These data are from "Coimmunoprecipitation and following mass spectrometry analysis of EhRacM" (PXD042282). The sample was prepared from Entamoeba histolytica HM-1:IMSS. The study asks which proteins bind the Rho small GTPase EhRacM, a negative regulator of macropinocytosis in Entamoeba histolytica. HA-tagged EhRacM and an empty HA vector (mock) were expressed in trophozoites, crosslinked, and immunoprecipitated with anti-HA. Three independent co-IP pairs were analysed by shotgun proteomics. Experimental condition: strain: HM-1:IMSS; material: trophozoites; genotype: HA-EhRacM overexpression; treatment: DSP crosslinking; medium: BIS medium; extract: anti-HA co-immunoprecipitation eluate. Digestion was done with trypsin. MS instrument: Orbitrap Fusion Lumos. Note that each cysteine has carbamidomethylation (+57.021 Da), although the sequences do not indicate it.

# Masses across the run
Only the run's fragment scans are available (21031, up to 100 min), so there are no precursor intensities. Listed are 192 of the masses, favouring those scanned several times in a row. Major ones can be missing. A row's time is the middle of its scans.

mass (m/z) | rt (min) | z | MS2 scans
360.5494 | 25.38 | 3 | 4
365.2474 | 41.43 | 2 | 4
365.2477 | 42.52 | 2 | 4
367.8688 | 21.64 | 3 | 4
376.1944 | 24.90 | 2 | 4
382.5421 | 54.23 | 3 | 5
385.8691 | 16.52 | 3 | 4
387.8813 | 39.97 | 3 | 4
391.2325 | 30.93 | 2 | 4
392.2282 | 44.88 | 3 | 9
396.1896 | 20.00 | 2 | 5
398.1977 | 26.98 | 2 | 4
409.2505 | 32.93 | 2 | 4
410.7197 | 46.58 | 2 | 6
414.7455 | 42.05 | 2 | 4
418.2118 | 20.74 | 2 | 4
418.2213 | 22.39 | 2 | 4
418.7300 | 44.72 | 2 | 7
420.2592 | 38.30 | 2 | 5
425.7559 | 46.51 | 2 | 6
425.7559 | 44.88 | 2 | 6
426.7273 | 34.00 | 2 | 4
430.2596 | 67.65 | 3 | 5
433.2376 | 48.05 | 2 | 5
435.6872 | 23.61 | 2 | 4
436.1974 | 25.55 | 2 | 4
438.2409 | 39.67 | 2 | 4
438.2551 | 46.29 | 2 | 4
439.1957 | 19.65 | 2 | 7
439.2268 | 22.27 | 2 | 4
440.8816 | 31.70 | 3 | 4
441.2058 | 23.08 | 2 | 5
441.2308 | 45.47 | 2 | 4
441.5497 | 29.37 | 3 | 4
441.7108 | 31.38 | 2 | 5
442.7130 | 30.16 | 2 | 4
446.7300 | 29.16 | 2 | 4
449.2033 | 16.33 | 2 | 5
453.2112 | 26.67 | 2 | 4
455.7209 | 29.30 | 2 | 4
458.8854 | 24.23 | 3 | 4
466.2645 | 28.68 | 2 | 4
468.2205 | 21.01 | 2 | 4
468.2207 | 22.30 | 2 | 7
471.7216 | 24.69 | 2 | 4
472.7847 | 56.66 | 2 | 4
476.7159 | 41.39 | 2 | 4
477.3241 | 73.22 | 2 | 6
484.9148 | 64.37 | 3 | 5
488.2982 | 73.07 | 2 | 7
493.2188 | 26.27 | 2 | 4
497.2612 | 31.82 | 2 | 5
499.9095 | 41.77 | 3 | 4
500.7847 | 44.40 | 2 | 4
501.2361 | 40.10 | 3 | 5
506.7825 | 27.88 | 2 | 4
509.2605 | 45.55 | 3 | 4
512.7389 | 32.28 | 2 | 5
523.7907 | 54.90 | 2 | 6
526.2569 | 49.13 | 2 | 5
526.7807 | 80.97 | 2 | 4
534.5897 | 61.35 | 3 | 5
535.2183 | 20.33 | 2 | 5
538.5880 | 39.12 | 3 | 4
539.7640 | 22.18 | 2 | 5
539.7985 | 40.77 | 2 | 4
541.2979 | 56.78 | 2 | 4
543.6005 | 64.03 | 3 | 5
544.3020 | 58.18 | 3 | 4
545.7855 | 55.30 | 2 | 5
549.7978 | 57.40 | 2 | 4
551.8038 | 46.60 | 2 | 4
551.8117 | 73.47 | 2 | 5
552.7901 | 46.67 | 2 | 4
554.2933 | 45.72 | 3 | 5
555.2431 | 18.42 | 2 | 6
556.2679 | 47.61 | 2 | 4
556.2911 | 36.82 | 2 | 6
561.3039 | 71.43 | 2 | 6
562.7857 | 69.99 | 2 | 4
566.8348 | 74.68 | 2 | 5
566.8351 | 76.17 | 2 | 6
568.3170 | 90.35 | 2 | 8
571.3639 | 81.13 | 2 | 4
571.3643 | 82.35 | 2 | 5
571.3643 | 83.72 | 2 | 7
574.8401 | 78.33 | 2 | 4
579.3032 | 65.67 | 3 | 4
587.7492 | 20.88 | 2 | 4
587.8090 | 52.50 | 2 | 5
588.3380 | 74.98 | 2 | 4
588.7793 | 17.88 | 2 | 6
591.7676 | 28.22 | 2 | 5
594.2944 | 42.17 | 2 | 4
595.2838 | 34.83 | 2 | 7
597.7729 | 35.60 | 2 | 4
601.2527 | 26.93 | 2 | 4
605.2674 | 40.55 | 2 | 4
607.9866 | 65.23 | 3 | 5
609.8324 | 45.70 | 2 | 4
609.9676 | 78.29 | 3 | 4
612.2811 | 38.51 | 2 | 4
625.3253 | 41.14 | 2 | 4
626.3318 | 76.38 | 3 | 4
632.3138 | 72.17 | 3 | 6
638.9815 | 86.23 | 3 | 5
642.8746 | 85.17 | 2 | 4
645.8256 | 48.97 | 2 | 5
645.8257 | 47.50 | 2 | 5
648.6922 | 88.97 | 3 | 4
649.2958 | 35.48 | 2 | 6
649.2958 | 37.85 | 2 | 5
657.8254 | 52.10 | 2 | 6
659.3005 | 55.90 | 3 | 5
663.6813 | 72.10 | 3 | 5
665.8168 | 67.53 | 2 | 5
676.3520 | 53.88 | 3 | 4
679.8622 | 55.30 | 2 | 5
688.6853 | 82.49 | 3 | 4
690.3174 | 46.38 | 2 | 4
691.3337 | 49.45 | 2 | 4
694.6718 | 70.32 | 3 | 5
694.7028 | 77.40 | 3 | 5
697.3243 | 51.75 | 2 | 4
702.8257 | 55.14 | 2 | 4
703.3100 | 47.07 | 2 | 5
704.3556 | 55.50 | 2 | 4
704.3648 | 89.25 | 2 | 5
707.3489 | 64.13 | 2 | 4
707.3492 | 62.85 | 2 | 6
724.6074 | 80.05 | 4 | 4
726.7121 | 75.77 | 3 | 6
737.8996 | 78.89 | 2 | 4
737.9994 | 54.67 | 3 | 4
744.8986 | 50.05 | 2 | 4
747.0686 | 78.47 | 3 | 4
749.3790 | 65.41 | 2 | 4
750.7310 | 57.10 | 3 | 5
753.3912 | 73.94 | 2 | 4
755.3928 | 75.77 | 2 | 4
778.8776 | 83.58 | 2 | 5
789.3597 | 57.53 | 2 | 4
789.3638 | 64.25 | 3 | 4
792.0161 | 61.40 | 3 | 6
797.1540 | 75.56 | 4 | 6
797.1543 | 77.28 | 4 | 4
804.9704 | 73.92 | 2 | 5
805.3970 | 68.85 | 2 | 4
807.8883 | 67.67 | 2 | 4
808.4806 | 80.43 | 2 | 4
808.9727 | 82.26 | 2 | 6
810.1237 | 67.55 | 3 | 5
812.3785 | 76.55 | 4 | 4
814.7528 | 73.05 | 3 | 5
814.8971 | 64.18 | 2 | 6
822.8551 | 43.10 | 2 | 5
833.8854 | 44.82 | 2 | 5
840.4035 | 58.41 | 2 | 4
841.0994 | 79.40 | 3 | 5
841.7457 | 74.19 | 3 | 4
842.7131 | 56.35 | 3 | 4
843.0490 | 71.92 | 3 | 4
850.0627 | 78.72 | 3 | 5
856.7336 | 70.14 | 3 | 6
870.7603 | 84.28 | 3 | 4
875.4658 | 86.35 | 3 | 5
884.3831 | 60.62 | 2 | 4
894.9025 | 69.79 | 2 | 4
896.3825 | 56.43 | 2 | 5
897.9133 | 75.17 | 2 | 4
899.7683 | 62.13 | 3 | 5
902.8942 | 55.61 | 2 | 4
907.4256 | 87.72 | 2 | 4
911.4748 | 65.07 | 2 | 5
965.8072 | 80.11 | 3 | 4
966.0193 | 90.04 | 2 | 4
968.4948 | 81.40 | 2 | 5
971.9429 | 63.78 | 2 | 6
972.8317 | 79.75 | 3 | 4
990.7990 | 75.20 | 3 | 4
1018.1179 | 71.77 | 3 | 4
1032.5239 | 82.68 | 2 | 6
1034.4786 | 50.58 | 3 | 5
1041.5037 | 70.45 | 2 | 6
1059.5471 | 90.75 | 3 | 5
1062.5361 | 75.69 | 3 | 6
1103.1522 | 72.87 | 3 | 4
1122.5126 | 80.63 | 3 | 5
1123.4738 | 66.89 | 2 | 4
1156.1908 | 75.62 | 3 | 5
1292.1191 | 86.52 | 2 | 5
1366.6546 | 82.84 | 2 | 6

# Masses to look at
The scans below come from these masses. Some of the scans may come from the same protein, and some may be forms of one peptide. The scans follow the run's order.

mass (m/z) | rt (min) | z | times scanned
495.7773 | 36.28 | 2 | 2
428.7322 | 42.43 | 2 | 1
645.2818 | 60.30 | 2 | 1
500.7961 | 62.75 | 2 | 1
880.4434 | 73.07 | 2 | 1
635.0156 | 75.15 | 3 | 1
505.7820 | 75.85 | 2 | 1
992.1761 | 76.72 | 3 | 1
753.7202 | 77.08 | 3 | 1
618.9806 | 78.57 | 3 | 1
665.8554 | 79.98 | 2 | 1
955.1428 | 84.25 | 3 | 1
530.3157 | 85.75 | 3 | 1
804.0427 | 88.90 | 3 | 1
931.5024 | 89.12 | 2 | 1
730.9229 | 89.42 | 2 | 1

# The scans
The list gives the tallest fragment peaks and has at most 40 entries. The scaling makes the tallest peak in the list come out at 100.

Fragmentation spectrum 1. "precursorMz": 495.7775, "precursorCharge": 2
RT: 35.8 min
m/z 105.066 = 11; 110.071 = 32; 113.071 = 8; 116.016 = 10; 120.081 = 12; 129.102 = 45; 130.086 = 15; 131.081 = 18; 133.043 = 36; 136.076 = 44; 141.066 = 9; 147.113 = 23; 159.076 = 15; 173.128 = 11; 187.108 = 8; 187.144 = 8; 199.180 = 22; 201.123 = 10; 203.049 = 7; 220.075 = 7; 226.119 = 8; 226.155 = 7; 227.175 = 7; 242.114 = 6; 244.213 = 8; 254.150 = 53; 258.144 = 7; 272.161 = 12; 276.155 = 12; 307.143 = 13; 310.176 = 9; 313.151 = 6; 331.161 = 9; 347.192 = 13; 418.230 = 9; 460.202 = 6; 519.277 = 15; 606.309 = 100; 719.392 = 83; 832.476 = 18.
Possible sequences:
1. GTIISTAAEK (high, 99%)
From: NAD-dependent epimerase/dehydratase domain-containing protein (EHI_098800, C4M882)
Peak labels: y1-H2O 129.102, y1-NH3 130.086, a2 131.081, b2-H2O 141.066, y1 147.113, b2 159.076, internal IS-CO 173.128, internal II-CO 199.180, internal IS 201.123, internal II 227.175, b3-H2O 254.150, y2-H2O 258.144, b3 272.161, y2 276.155, internal STAA 331.161, y3 347.192, y4 418.230, y5 519.277, y6 606.309, y7 719.392, y8 832.476

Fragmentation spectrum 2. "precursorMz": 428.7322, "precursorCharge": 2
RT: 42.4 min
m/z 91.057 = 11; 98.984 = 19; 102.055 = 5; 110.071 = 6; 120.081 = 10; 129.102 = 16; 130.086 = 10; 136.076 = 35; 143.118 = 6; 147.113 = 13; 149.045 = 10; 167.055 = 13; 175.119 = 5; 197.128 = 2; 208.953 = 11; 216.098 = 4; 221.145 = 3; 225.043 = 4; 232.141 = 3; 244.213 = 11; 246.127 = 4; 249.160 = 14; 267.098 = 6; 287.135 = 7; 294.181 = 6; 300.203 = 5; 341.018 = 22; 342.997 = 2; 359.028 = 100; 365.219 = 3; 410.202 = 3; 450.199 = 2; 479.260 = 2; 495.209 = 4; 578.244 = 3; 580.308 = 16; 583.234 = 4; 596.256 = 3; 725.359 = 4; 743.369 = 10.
Possible sequences:
1. LYTNAFK (high, 99%)
From: MutT/nudix family protein (EHI_098250, C4LXA8)
Peak labels: imm F 120.081, y1-H2O 129.102, y1-NH3 130.086, imm Y 136.076, y1 147.113, a2 249.160, internal TNA 287.135, y2 294.181, y3 365.219, internal YTNA 450.199, y4 479.260, y5 580.308, y6-H2O 725.359, y6 743.369

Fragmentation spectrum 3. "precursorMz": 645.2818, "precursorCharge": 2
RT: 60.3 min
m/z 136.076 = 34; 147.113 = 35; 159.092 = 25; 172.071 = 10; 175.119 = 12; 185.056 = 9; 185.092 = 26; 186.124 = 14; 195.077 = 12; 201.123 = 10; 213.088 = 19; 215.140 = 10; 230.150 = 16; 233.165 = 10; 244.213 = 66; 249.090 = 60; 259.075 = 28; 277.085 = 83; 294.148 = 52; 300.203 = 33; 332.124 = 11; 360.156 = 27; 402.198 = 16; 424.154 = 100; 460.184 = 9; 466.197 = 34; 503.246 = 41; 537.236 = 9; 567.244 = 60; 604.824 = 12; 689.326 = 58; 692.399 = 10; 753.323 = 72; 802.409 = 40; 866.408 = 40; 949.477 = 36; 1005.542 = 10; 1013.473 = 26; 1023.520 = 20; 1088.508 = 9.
Possible sequences:
1. M[Oxidation]EFLWTGDM[Oxidation]K (high, 99%)
From: NAD-dependent epimerase/dehydratase domain-containing protein (EHI_098800, C4M882)
Peak labels: y1 147.113, imm W 159.092, b2-CH4SO 213.088, y2-CH4SO 230.150, a2 249.090, b2-H2O 259.075, b2 277.085, y2 294.148, b3-CH4SO 360.156, y4-CH4SO 402.198, b3 424.154, internal WTGD 460.184, y4 466.197, y5-CH4SO 503.246, b4 537.236, y5 567.244, y6-CH4SO 689.326, y6 753.323, y7-CH4SO 802.409, y7 866.408, y8-CH4SO 949.477, y8 1013.473

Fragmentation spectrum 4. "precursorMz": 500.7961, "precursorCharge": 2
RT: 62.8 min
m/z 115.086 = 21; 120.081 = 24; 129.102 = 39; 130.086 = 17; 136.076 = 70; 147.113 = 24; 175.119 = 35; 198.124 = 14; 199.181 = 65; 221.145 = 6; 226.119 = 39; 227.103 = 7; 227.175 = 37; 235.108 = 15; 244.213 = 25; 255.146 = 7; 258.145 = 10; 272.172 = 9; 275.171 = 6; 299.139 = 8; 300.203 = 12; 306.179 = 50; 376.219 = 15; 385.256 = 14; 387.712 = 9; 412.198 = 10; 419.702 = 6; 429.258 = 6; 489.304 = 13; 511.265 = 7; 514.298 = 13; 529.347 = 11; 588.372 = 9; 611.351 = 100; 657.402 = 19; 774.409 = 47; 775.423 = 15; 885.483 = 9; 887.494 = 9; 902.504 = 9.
Possible sequences:
1. LLYPELPR (high, 99%)
From: MutT/nudix family protein (EHI_098250, C4LXA8)
Peak labels: imm Y 136.076, y1 175.119, a2 199.181, internal PE 227.103, b2 227.175, y2-NH3 255.146, y2 272.172, y5++ 306.179, y3 385.256, y6++ 387.712, y4 514.298, y5 611.351, y6 774.409, y7 887.494

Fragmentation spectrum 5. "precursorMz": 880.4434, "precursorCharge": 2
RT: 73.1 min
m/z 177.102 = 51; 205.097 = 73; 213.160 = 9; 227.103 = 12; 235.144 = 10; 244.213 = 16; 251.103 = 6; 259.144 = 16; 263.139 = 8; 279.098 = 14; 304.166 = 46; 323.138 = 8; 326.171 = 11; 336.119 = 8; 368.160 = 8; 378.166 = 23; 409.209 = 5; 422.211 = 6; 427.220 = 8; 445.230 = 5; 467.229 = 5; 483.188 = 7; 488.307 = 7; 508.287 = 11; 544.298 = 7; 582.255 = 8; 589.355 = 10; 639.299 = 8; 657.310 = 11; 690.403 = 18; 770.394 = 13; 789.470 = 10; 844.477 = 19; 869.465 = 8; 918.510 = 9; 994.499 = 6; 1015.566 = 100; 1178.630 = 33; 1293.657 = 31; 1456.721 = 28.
Possible sequences:
1. GFVYDYPEVTTELVK (high, 99%)
From: NAD-dependent epimerase/dehydratase domain-containing protein (EHI_098800, C4M882)
Peak labels: a2 177.102, b2 205.097, internal LV 213.160, internal PE 227.103, internal VY-CO 235.144, internal YD-CO 251.103, internal VY 263.139, internal YD 279.098, b3 304.166, internal PEV 326.171, internal VYD 378.166, internal PEVT 427.220, internal TTEL 445.230, b4 467.229, y4 488.307, y9++ 508.287, b5 582.255, y5 589.355, internal PEVTTE 657.310, y6 690.403, y7 789.470, y8 918.510, y9 1015.566, y10 1178.630, y11 1293.657, y12 1456.721

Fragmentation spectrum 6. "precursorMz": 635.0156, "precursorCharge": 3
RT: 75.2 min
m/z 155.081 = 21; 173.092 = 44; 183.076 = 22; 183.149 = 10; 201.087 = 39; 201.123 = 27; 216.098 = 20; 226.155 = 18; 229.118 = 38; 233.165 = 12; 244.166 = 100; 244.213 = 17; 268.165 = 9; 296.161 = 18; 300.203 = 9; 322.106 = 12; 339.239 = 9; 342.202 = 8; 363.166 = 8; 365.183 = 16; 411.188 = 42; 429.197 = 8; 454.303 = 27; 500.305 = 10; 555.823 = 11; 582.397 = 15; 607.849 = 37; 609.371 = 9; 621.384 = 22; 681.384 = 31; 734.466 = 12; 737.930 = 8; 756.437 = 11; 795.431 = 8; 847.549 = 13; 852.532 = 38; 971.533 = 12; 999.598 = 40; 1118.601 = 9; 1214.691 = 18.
Possible sequences:
1. EALDLFSQFGNVKPIPK (high, 99%)
From: oligopeptidase A (EHI_185560, C4M8D6)
Peak labels: a2 173.092, b2-H2O 183.076, b2 201.087, internal LD-CO 201.123, internal SQ 216.098, y2-H2O 226.155, internal LD 229.118, y2 244.166, b3-H2O 296.161, y3-H2O 339.239, internal LDL 342.202, internal FSQ 363.166, b4-H2O 411.188, b4 429.197, y4 454.303, y9++ 500.305, y10-NH3++ 555.823, y5 582.397, y11++ 607.849, y12++ 681.384, y13++ 737.930, y14++ 795.431, y8 852.532, y9 999.598, y11 1214.691

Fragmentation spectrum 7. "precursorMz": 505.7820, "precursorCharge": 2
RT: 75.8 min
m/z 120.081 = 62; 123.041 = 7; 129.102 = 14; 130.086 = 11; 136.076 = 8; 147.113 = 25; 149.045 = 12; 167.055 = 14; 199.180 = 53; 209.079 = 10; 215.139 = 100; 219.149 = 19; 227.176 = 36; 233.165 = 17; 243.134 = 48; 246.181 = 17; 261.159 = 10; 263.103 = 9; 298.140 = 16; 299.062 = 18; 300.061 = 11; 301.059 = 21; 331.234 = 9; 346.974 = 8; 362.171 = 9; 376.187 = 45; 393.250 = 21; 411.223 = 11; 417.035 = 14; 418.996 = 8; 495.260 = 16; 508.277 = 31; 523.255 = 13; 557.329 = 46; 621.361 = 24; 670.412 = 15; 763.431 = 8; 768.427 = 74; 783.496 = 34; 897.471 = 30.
Possible sequences:
1. LEFIDFVK (high, 99%)
From: MutT/nudix family protein (EHI_098250, C4LXA8)
Peak labels: imm F 120.081, y1-H2O 129.102, y1-NH3 130.086, y1 147.113, a2 215.139, internal FI-CO 233.165, b2 243.134, y2 246.181, internal FI 261.159, internal DF 263.103, internal DFV 362.171, internal FID 376.187, y3 393.250, y4 508.277, internal FIDF 523.255, y5 621.361, y6 768.427, y7 897.471

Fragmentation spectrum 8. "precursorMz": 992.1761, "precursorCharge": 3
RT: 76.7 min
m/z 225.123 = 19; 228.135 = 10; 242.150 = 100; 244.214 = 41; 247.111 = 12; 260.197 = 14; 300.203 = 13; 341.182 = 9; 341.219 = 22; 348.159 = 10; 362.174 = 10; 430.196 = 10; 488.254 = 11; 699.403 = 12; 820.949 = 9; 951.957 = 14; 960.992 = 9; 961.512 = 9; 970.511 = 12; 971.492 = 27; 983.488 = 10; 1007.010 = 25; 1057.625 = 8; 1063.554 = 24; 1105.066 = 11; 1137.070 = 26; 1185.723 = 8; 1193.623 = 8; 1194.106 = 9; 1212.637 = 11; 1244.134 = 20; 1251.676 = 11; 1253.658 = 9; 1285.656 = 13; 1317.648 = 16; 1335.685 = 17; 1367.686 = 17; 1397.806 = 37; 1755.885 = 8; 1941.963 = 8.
Possible sequences:
1. LQVM[Oxidation]TLM[Oxidation]LAGEDNEPDKLNELNTLLK (high, 99%)
From: Leucine-rich repeat containing protein (EHI_183260, C4LV97)
Peak labels: b2-NH3 225.123, internal QV 228.135, b2 242.150, internal VM[Oxidation] 247.111, y2 260.197, internal PDK 341.182, b3 341.219, internal VM[Oxidation]T 348.159, internal M[Oxidation]TL 362.174, b4 488.254, y12++ 699.403, y14++ 820.949, y17++ 971.492, y18++ 1007.010, y9 1057.625, y19++ 1063.554, y20-CH4SO++ 1105.066, y20++ 1137.070, y10 1185.723, y21++ 1193.623, y22++ 1244.134, y23-CH4SO++ 1285.656, y23++ 1317.648, y12 1397.806, y17 1941.963

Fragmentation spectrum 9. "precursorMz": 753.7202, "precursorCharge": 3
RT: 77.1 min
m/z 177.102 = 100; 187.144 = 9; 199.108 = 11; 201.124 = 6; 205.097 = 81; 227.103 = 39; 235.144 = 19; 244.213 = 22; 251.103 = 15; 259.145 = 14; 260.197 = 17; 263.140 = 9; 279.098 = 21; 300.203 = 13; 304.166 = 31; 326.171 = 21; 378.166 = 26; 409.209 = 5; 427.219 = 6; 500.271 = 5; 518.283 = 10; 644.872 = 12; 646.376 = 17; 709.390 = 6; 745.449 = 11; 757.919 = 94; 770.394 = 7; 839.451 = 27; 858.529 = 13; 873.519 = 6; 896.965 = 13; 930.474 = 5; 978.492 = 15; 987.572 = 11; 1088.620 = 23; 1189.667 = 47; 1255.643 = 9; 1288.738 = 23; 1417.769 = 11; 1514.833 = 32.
Compared with scan 5, this peptide measures about 499.27 Da heavier. Recurring here: scan 5's b2 and b3. Moved by the same mass: that scan's y4 to 987.572 (y8 here), y5 to 1088.620 (y9 here), y6 to 1189.667 (y10 here), y7 to 1288.738 (y11 here), y8 to 1417.769 (y12 here).
Possible sequences:
1. GFVYDYPEVTTELVKEEIK (high, 99%)
From: NAD-dependent epimerase/dehydratase domain-containing protein (EHI_098800, C4M882)
Peak labels: a2 177.102, internal PE-CO 199.108, internal VT 201.124, b2 205.097, internal PE 227.103, internal VY-CO 235.144, internal YD-CO 251.103, y2 260.197, internal VY 263.140, internal YD 279.098, b3 304.166, internal PEV 326.171, internal VYD 378.166, internal PEVT 427.219, y4-H2O 500.271, y4 518.283, y11++ 644.872, y5 646.376, y12++ 709.390, y6 745.449, y13++ 757.919, y14++ 839.451, y7 858.529, y15++ 896.965, y16++ 978.492, y8 987.572, y9 1088.620, y10 1189.667, y11 1288.738, y12 1417.769, y13 1514.833

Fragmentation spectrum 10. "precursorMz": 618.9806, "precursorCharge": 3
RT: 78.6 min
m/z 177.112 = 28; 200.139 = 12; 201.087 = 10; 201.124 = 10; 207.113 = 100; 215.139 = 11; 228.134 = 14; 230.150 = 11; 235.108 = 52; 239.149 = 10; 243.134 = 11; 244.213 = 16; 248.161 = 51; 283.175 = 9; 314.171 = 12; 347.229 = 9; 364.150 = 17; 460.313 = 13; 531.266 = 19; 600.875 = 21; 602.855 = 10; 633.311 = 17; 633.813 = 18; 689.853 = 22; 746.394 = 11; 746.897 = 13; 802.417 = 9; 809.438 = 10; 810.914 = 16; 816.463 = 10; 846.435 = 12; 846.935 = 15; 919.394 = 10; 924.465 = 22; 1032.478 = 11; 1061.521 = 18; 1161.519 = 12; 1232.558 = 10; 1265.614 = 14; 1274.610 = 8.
Possible sequences:
1. YAELLGFHDFSDLVTK (high, 99%)
From: oligopeptidase A (EHI_185560, C4M8D6)
Peak labels: internal AE 201.087, internal VT 201.124, a2 207.113, internal EL-CO 215.139, y2-H2O 230.150, b2 235.108, internal EL 243.134, y2 248.161, internal AEL 314.171, y3 347.229, b3 364.150, y4 460.313, y9++ 531.266, y11++ 633.311, y11++ isotope 633.813, y12++ 689.853, y13++ 746.394, y13++ isotope 746.897, y7 809.438, y14++ 810.914, y15++ 846.435, y15++ isotope 846.935, y8 924.465, y9 1061.521, y11 1265.614

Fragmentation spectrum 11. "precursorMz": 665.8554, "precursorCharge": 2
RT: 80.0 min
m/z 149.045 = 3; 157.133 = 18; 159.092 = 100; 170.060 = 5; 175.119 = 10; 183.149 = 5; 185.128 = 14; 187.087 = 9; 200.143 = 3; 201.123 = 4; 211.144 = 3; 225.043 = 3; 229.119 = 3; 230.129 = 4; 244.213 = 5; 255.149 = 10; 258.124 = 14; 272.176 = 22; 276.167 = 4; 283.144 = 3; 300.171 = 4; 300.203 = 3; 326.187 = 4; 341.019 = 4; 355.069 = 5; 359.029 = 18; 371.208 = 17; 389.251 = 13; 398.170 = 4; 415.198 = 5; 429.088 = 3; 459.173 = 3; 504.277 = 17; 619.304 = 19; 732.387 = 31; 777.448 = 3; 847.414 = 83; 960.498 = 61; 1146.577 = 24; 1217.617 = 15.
Possible sequences:
1. IAWLDIDDITR (high, 99%)
From: MutT/nudix family protein (EHI_098250, C4LXA8)
Peak labels: a2 157.133, imm W 159.092, y1 175.119, b2 185.128, internal LD-CO 201.123, internal LD 229.119, internal AW-CO 230.129, internal AW 258.124, internal WL-CO 272.176, y2 276.167, internal WL 300.171, b3 371.208, y3 389.251, internal WLD 415.198, internal DIDD 459.173, y4 504.277, y5 619.304, y6 732.387, y7 847.414, y8 960.498, y9 1146.577, y10 1217.617

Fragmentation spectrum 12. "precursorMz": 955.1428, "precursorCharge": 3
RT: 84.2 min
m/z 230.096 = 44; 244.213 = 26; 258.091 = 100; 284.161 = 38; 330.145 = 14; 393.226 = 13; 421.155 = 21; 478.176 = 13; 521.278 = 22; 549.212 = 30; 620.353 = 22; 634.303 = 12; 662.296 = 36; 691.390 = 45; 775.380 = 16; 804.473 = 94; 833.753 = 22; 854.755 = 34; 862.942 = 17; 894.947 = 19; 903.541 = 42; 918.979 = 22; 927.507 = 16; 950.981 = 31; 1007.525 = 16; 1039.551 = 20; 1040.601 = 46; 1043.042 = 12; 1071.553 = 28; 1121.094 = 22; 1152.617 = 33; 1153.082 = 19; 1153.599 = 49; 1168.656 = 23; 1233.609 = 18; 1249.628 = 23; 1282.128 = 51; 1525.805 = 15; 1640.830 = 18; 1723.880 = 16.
Possible sequences:
1. STIPCYGAILM[Oxidation]DEDLQHVLAVQAFR (high, 99%)
From: MutT/nudix family protein (EHI_098250, C4LXA8)
Peak labels: internal PC-CO 230.096, internal PC 258.091, b3-H2O 284.161, y3 393.226, internal PCY 421.155, internal PCYG 478.176, y4 521.278, internal PCYGA 549.212, y5 620.353, internal PCYGAI 662.296, y6 691.390, y7 804.473, y22+++ 854.755, y8 903.541, y16-CH4SO++ 918.979, y16++ 950.981, y17++ 1007.525, y19-CH4SO++ 1039.551, y9 1040.601, y18++ 1043.042, y19++ 1071.553, y20++ 1153.082, y10 1168.656, y13 1525.805, y14 1640.830, y15-CH4SO 1723.880

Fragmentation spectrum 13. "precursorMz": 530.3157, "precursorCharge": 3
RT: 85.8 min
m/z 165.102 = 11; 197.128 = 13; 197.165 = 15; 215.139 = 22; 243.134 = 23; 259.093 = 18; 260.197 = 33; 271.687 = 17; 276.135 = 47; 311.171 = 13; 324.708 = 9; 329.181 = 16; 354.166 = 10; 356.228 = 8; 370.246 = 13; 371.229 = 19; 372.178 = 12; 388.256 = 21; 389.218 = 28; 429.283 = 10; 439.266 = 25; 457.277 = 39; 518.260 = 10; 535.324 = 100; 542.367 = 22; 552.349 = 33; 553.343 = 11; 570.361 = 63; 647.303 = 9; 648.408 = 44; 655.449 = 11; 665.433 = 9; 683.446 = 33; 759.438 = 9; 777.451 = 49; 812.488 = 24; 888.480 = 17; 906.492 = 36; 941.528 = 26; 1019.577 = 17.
Possible sequences:
1. KINTILEEIFQIK (high, 99%)
From: NAD-dependent epimerase/dehydratase domain-containing protein (EHI_098800, C4M882)
Peak labels: internal TI-H2O 197.128, internal TI 215.139, internal LE 243.134, internal EE 259.093, y2 260.197, internal FQ 276.135, internal INT-H2O 311.171, y5++ 324.708, internal INT 329.181, internal LEE-H2O 354.166, b3 356.228, y3-H2O 370.246, y3-NH3 371.229, internal LEE 372.178, y3 388.256, internal IFQ 389.218, a4 429.283, b4-H2O 439.266, b4 457.277, internal EIFQ 518.260, y4 535.324, a5 542.367, b5-H2O 552.349, b5 570.361, y5 648.408, a6 655.449, b6-H2O 665.433, b6 683.446, y6-H2O 759.438, y6 777.451, b7 812.488, y7-H2O 888.480, y7 906.492, b8 941.528, y8 1019.577

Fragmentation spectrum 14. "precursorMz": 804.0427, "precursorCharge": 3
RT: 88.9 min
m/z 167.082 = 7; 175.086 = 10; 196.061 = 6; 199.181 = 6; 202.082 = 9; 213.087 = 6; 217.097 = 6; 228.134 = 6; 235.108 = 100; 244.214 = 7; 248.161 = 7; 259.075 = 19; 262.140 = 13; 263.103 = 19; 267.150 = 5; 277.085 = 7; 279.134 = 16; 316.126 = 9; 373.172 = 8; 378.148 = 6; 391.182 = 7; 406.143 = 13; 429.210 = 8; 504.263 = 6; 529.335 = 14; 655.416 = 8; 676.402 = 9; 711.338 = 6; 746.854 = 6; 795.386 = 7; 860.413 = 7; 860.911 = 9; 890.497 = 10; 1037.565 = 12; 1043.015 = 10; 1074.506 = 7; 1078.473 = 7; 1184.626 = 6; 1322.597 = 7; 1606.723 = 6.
Possible sequences:
1. DFSNNLIDAVDKYTM[Oxidation]YIEDK (fairly high, 90%)
From: oligopeptidase A (EHI_185560, C4M8D6)
Peak labels: internal SN 202.082, internal NL 228.134, a2 235.108, y2 262.140, b2 263.103, internal SNN 316.126, y3-H2O 373.172, y3 391.182, internal SNNL 429.210, y4 504.263, y14++ 860.413, y14++ isotope 860.911, y18++ 1074.506, y8 1078.473, y13 1606.723

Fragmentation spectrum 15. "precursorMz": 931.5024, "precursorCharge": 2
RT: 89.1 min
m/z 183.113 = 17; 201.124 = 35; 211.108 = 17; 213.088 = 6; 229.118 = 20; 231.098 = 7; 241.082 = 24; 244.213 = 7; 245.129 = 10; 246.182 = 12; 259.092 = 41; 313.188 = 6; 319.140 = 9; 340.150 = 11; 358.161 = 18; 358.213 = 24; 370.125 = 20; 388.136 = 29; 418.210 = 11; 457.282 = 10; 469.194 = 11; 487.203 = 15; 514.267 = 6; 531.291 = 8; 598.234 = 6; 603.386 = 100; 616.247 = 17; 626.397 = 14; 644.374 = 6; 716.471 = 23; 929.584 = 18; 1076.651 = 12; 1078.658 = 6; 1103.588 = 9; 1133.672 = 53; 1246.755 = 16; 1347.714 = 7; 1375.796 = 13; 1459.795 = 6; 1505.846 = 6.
Possible sequences:
1. EVEEEIGFNVLPFLVK (high, 99%)
From: MutT/nudix family protein (EHI_098250, C4LXA8)
Peak labels: a2 201.124, b2-H2O 211.108, b2 229.118, internal EE-CO 231.098, internal EE-H2O 241.082, internal PF 245.129, y2 246.182, internal EE 259.092, internal GFN 319.140, b3-H2O 340.150, b3 358.161, internal LPF 358.213, internal EEE-H2O 370.125, internal EEE 388.136, internal GFNV 418.210, internal VLPF 457.282, b4-H2O 469.194, b4 487.203, b5-H2O 598.234, y5 603.386, b5 616.247, y6 716.471, y8 929.584, y9 1076.651, y10 1133.672, y11 1246.755, y12 1375.796

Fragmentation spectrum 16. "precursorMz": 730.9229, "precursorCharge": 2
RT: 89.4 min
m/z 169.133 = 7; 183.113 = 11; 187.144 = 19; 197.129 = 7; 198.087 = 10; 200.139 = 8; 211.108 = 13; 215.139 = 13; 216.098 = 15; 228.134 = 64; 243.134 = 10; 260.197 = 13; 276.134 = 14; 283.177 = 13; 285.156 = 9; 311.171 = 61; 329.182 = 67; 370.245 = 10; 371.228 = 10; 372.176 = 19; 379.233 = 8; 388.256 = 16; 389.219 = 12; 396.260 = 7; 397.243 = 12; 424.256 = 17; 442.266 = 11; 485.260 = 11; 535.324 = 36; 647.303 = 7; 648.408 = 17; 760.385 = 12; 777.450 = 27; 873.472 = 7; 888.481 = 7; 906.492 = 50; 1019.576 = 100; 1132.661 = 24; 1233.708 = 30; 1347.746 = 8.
Against scan 13, this peptide measures about 128.09 Da lighter. The peaks in common include scan 13's y2, y3, y4, y5, y6, y7 and y8. Shifted by that mass: scan 13's b3 to 228.134 (b2 here), b4 to 329.182 (b3 here), b5 to 442.266 (b4 here).
Possible sequences:
1. INTILEEIFQIK (high, 99%)
From: NAD-dependent epimerase/dehydratase domain-containing protein (EHI_098800, C4M882)
Peak labels: internal TI-CO 187.144, internal TI-H2O 197.129, internal NT-H2O 198.087, a2 200.139, b2-NH3 211.108, internal TI 215.139, internal NT 216.098, b2 228.134, internal LE 243.134, y2 260.197, internal FQ 276.134, b3-H2O 311.171, b3 329.182, y3-H2O 370.245, y3-NH3 371.228, internal LEE 372.176, y3 388.256, internal IFQ 389.219, b4-H2O 424.256, b4 442.266, internal ILEE 485.260, y4 535.324, y5 648.408, y6 777.450, y7-H2O 888.481, y7 906.492, y8 1019.576, y9 1132.661, y10 1233.708, y11 1347.746

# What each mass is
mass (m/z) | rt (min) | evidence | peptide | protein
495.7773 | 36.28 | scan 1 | GTIISTAAEK | NAD-dependent epimerase/dehydratase domain-containing protein (C4M882)
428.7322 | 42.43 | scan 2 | LYTNAFK | MutT/nudix family protein (C4LXA8)
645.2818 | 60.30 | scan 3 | M[Oxidation]EFLWTGDM[Oxidation]K | NAD-dependent epimerase/dehydratase domain-containing protein (C4M882)
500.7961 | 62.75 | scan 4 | LLYPELPR | MutT/nudix family protein (C4LXA8)
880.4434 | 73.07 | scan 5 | GFVYDYPEVTTELVK | NAD-dependent epimerase/dehydratase domain-containing protein (C4M882)
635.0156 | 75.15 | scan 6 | EALDLFSQFGNVKPIPK | oligopeptidase A (C4M8D6)
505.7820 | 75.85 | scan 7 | LEFIDFVK | MutT/nudix family protein (C4LXA8)
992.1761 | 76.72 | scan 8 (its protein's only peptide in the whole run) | LQVM[Oxidation]TLM[Oxidation]LAGEDNEPDKLNELNTLLK | Leucine-rich repeat containing protein (C4LV97) (rests on one peptide)
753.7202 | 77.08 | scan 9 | GFVYDYPEVTTELVKEEIK | NAD-dependent epimerase/dehydratase domain-containing protein (C4M882)
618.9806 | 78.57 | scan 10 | YAELLGFHDFSDLVTK | oligopeptidase A (C4M8D6)
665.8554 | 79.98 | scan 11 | IAWLDIDDITR | MutT/nudix family protein (C4LXA8)
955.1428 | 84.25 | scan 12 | STIPCYGAILM[Oxidation]DEDLQHVLAVQAFR | MutT/nudix family protein (C4LXA8)
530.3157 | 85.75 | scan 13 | KINTILEEIFQIK | NAD-dependent epimerase/dehydratase domain-containing protein (C4M882)
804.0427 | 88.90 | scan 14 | DFSNNLIDAVDKYTM[Oxidation]YIEDK | oligopeptidase A (C4M8D6)
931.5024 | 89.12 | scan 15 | EVEEEIGFNVLPFLVK | MutT/nudix family protein (C4LXA8)
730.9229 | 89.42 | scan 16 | INTILEEIFQIK | NAD-dependent epimerase/dehydratase domain-containing protein (C4M882)

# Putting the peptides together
- Scans 1, 3, 5, 9, 13 and 16: 6 peptides of NAD-dependent epimerase/dehydratase domain-containing protein (EHI_098800, C4M882). These scans cover residues 202-211, 252-264, 269-278 and 335-353 of its 365 residues.
- Scans 2, 4, 7, 11, 12 and 15: 6 peptides of MutT/nudix family protein (EHI_098250, C4LXA8). These scans cover residues 56-71, 104-128, 152-167, 205-215 and 274-280 of its 286 residues.
- Scans 6, 10 and 14: 3 peptides of oligopeptidase A (EHI_185560, C4M8D6). These scans cover residues 200-219, 299-314 and 541-557 of its 710 residues.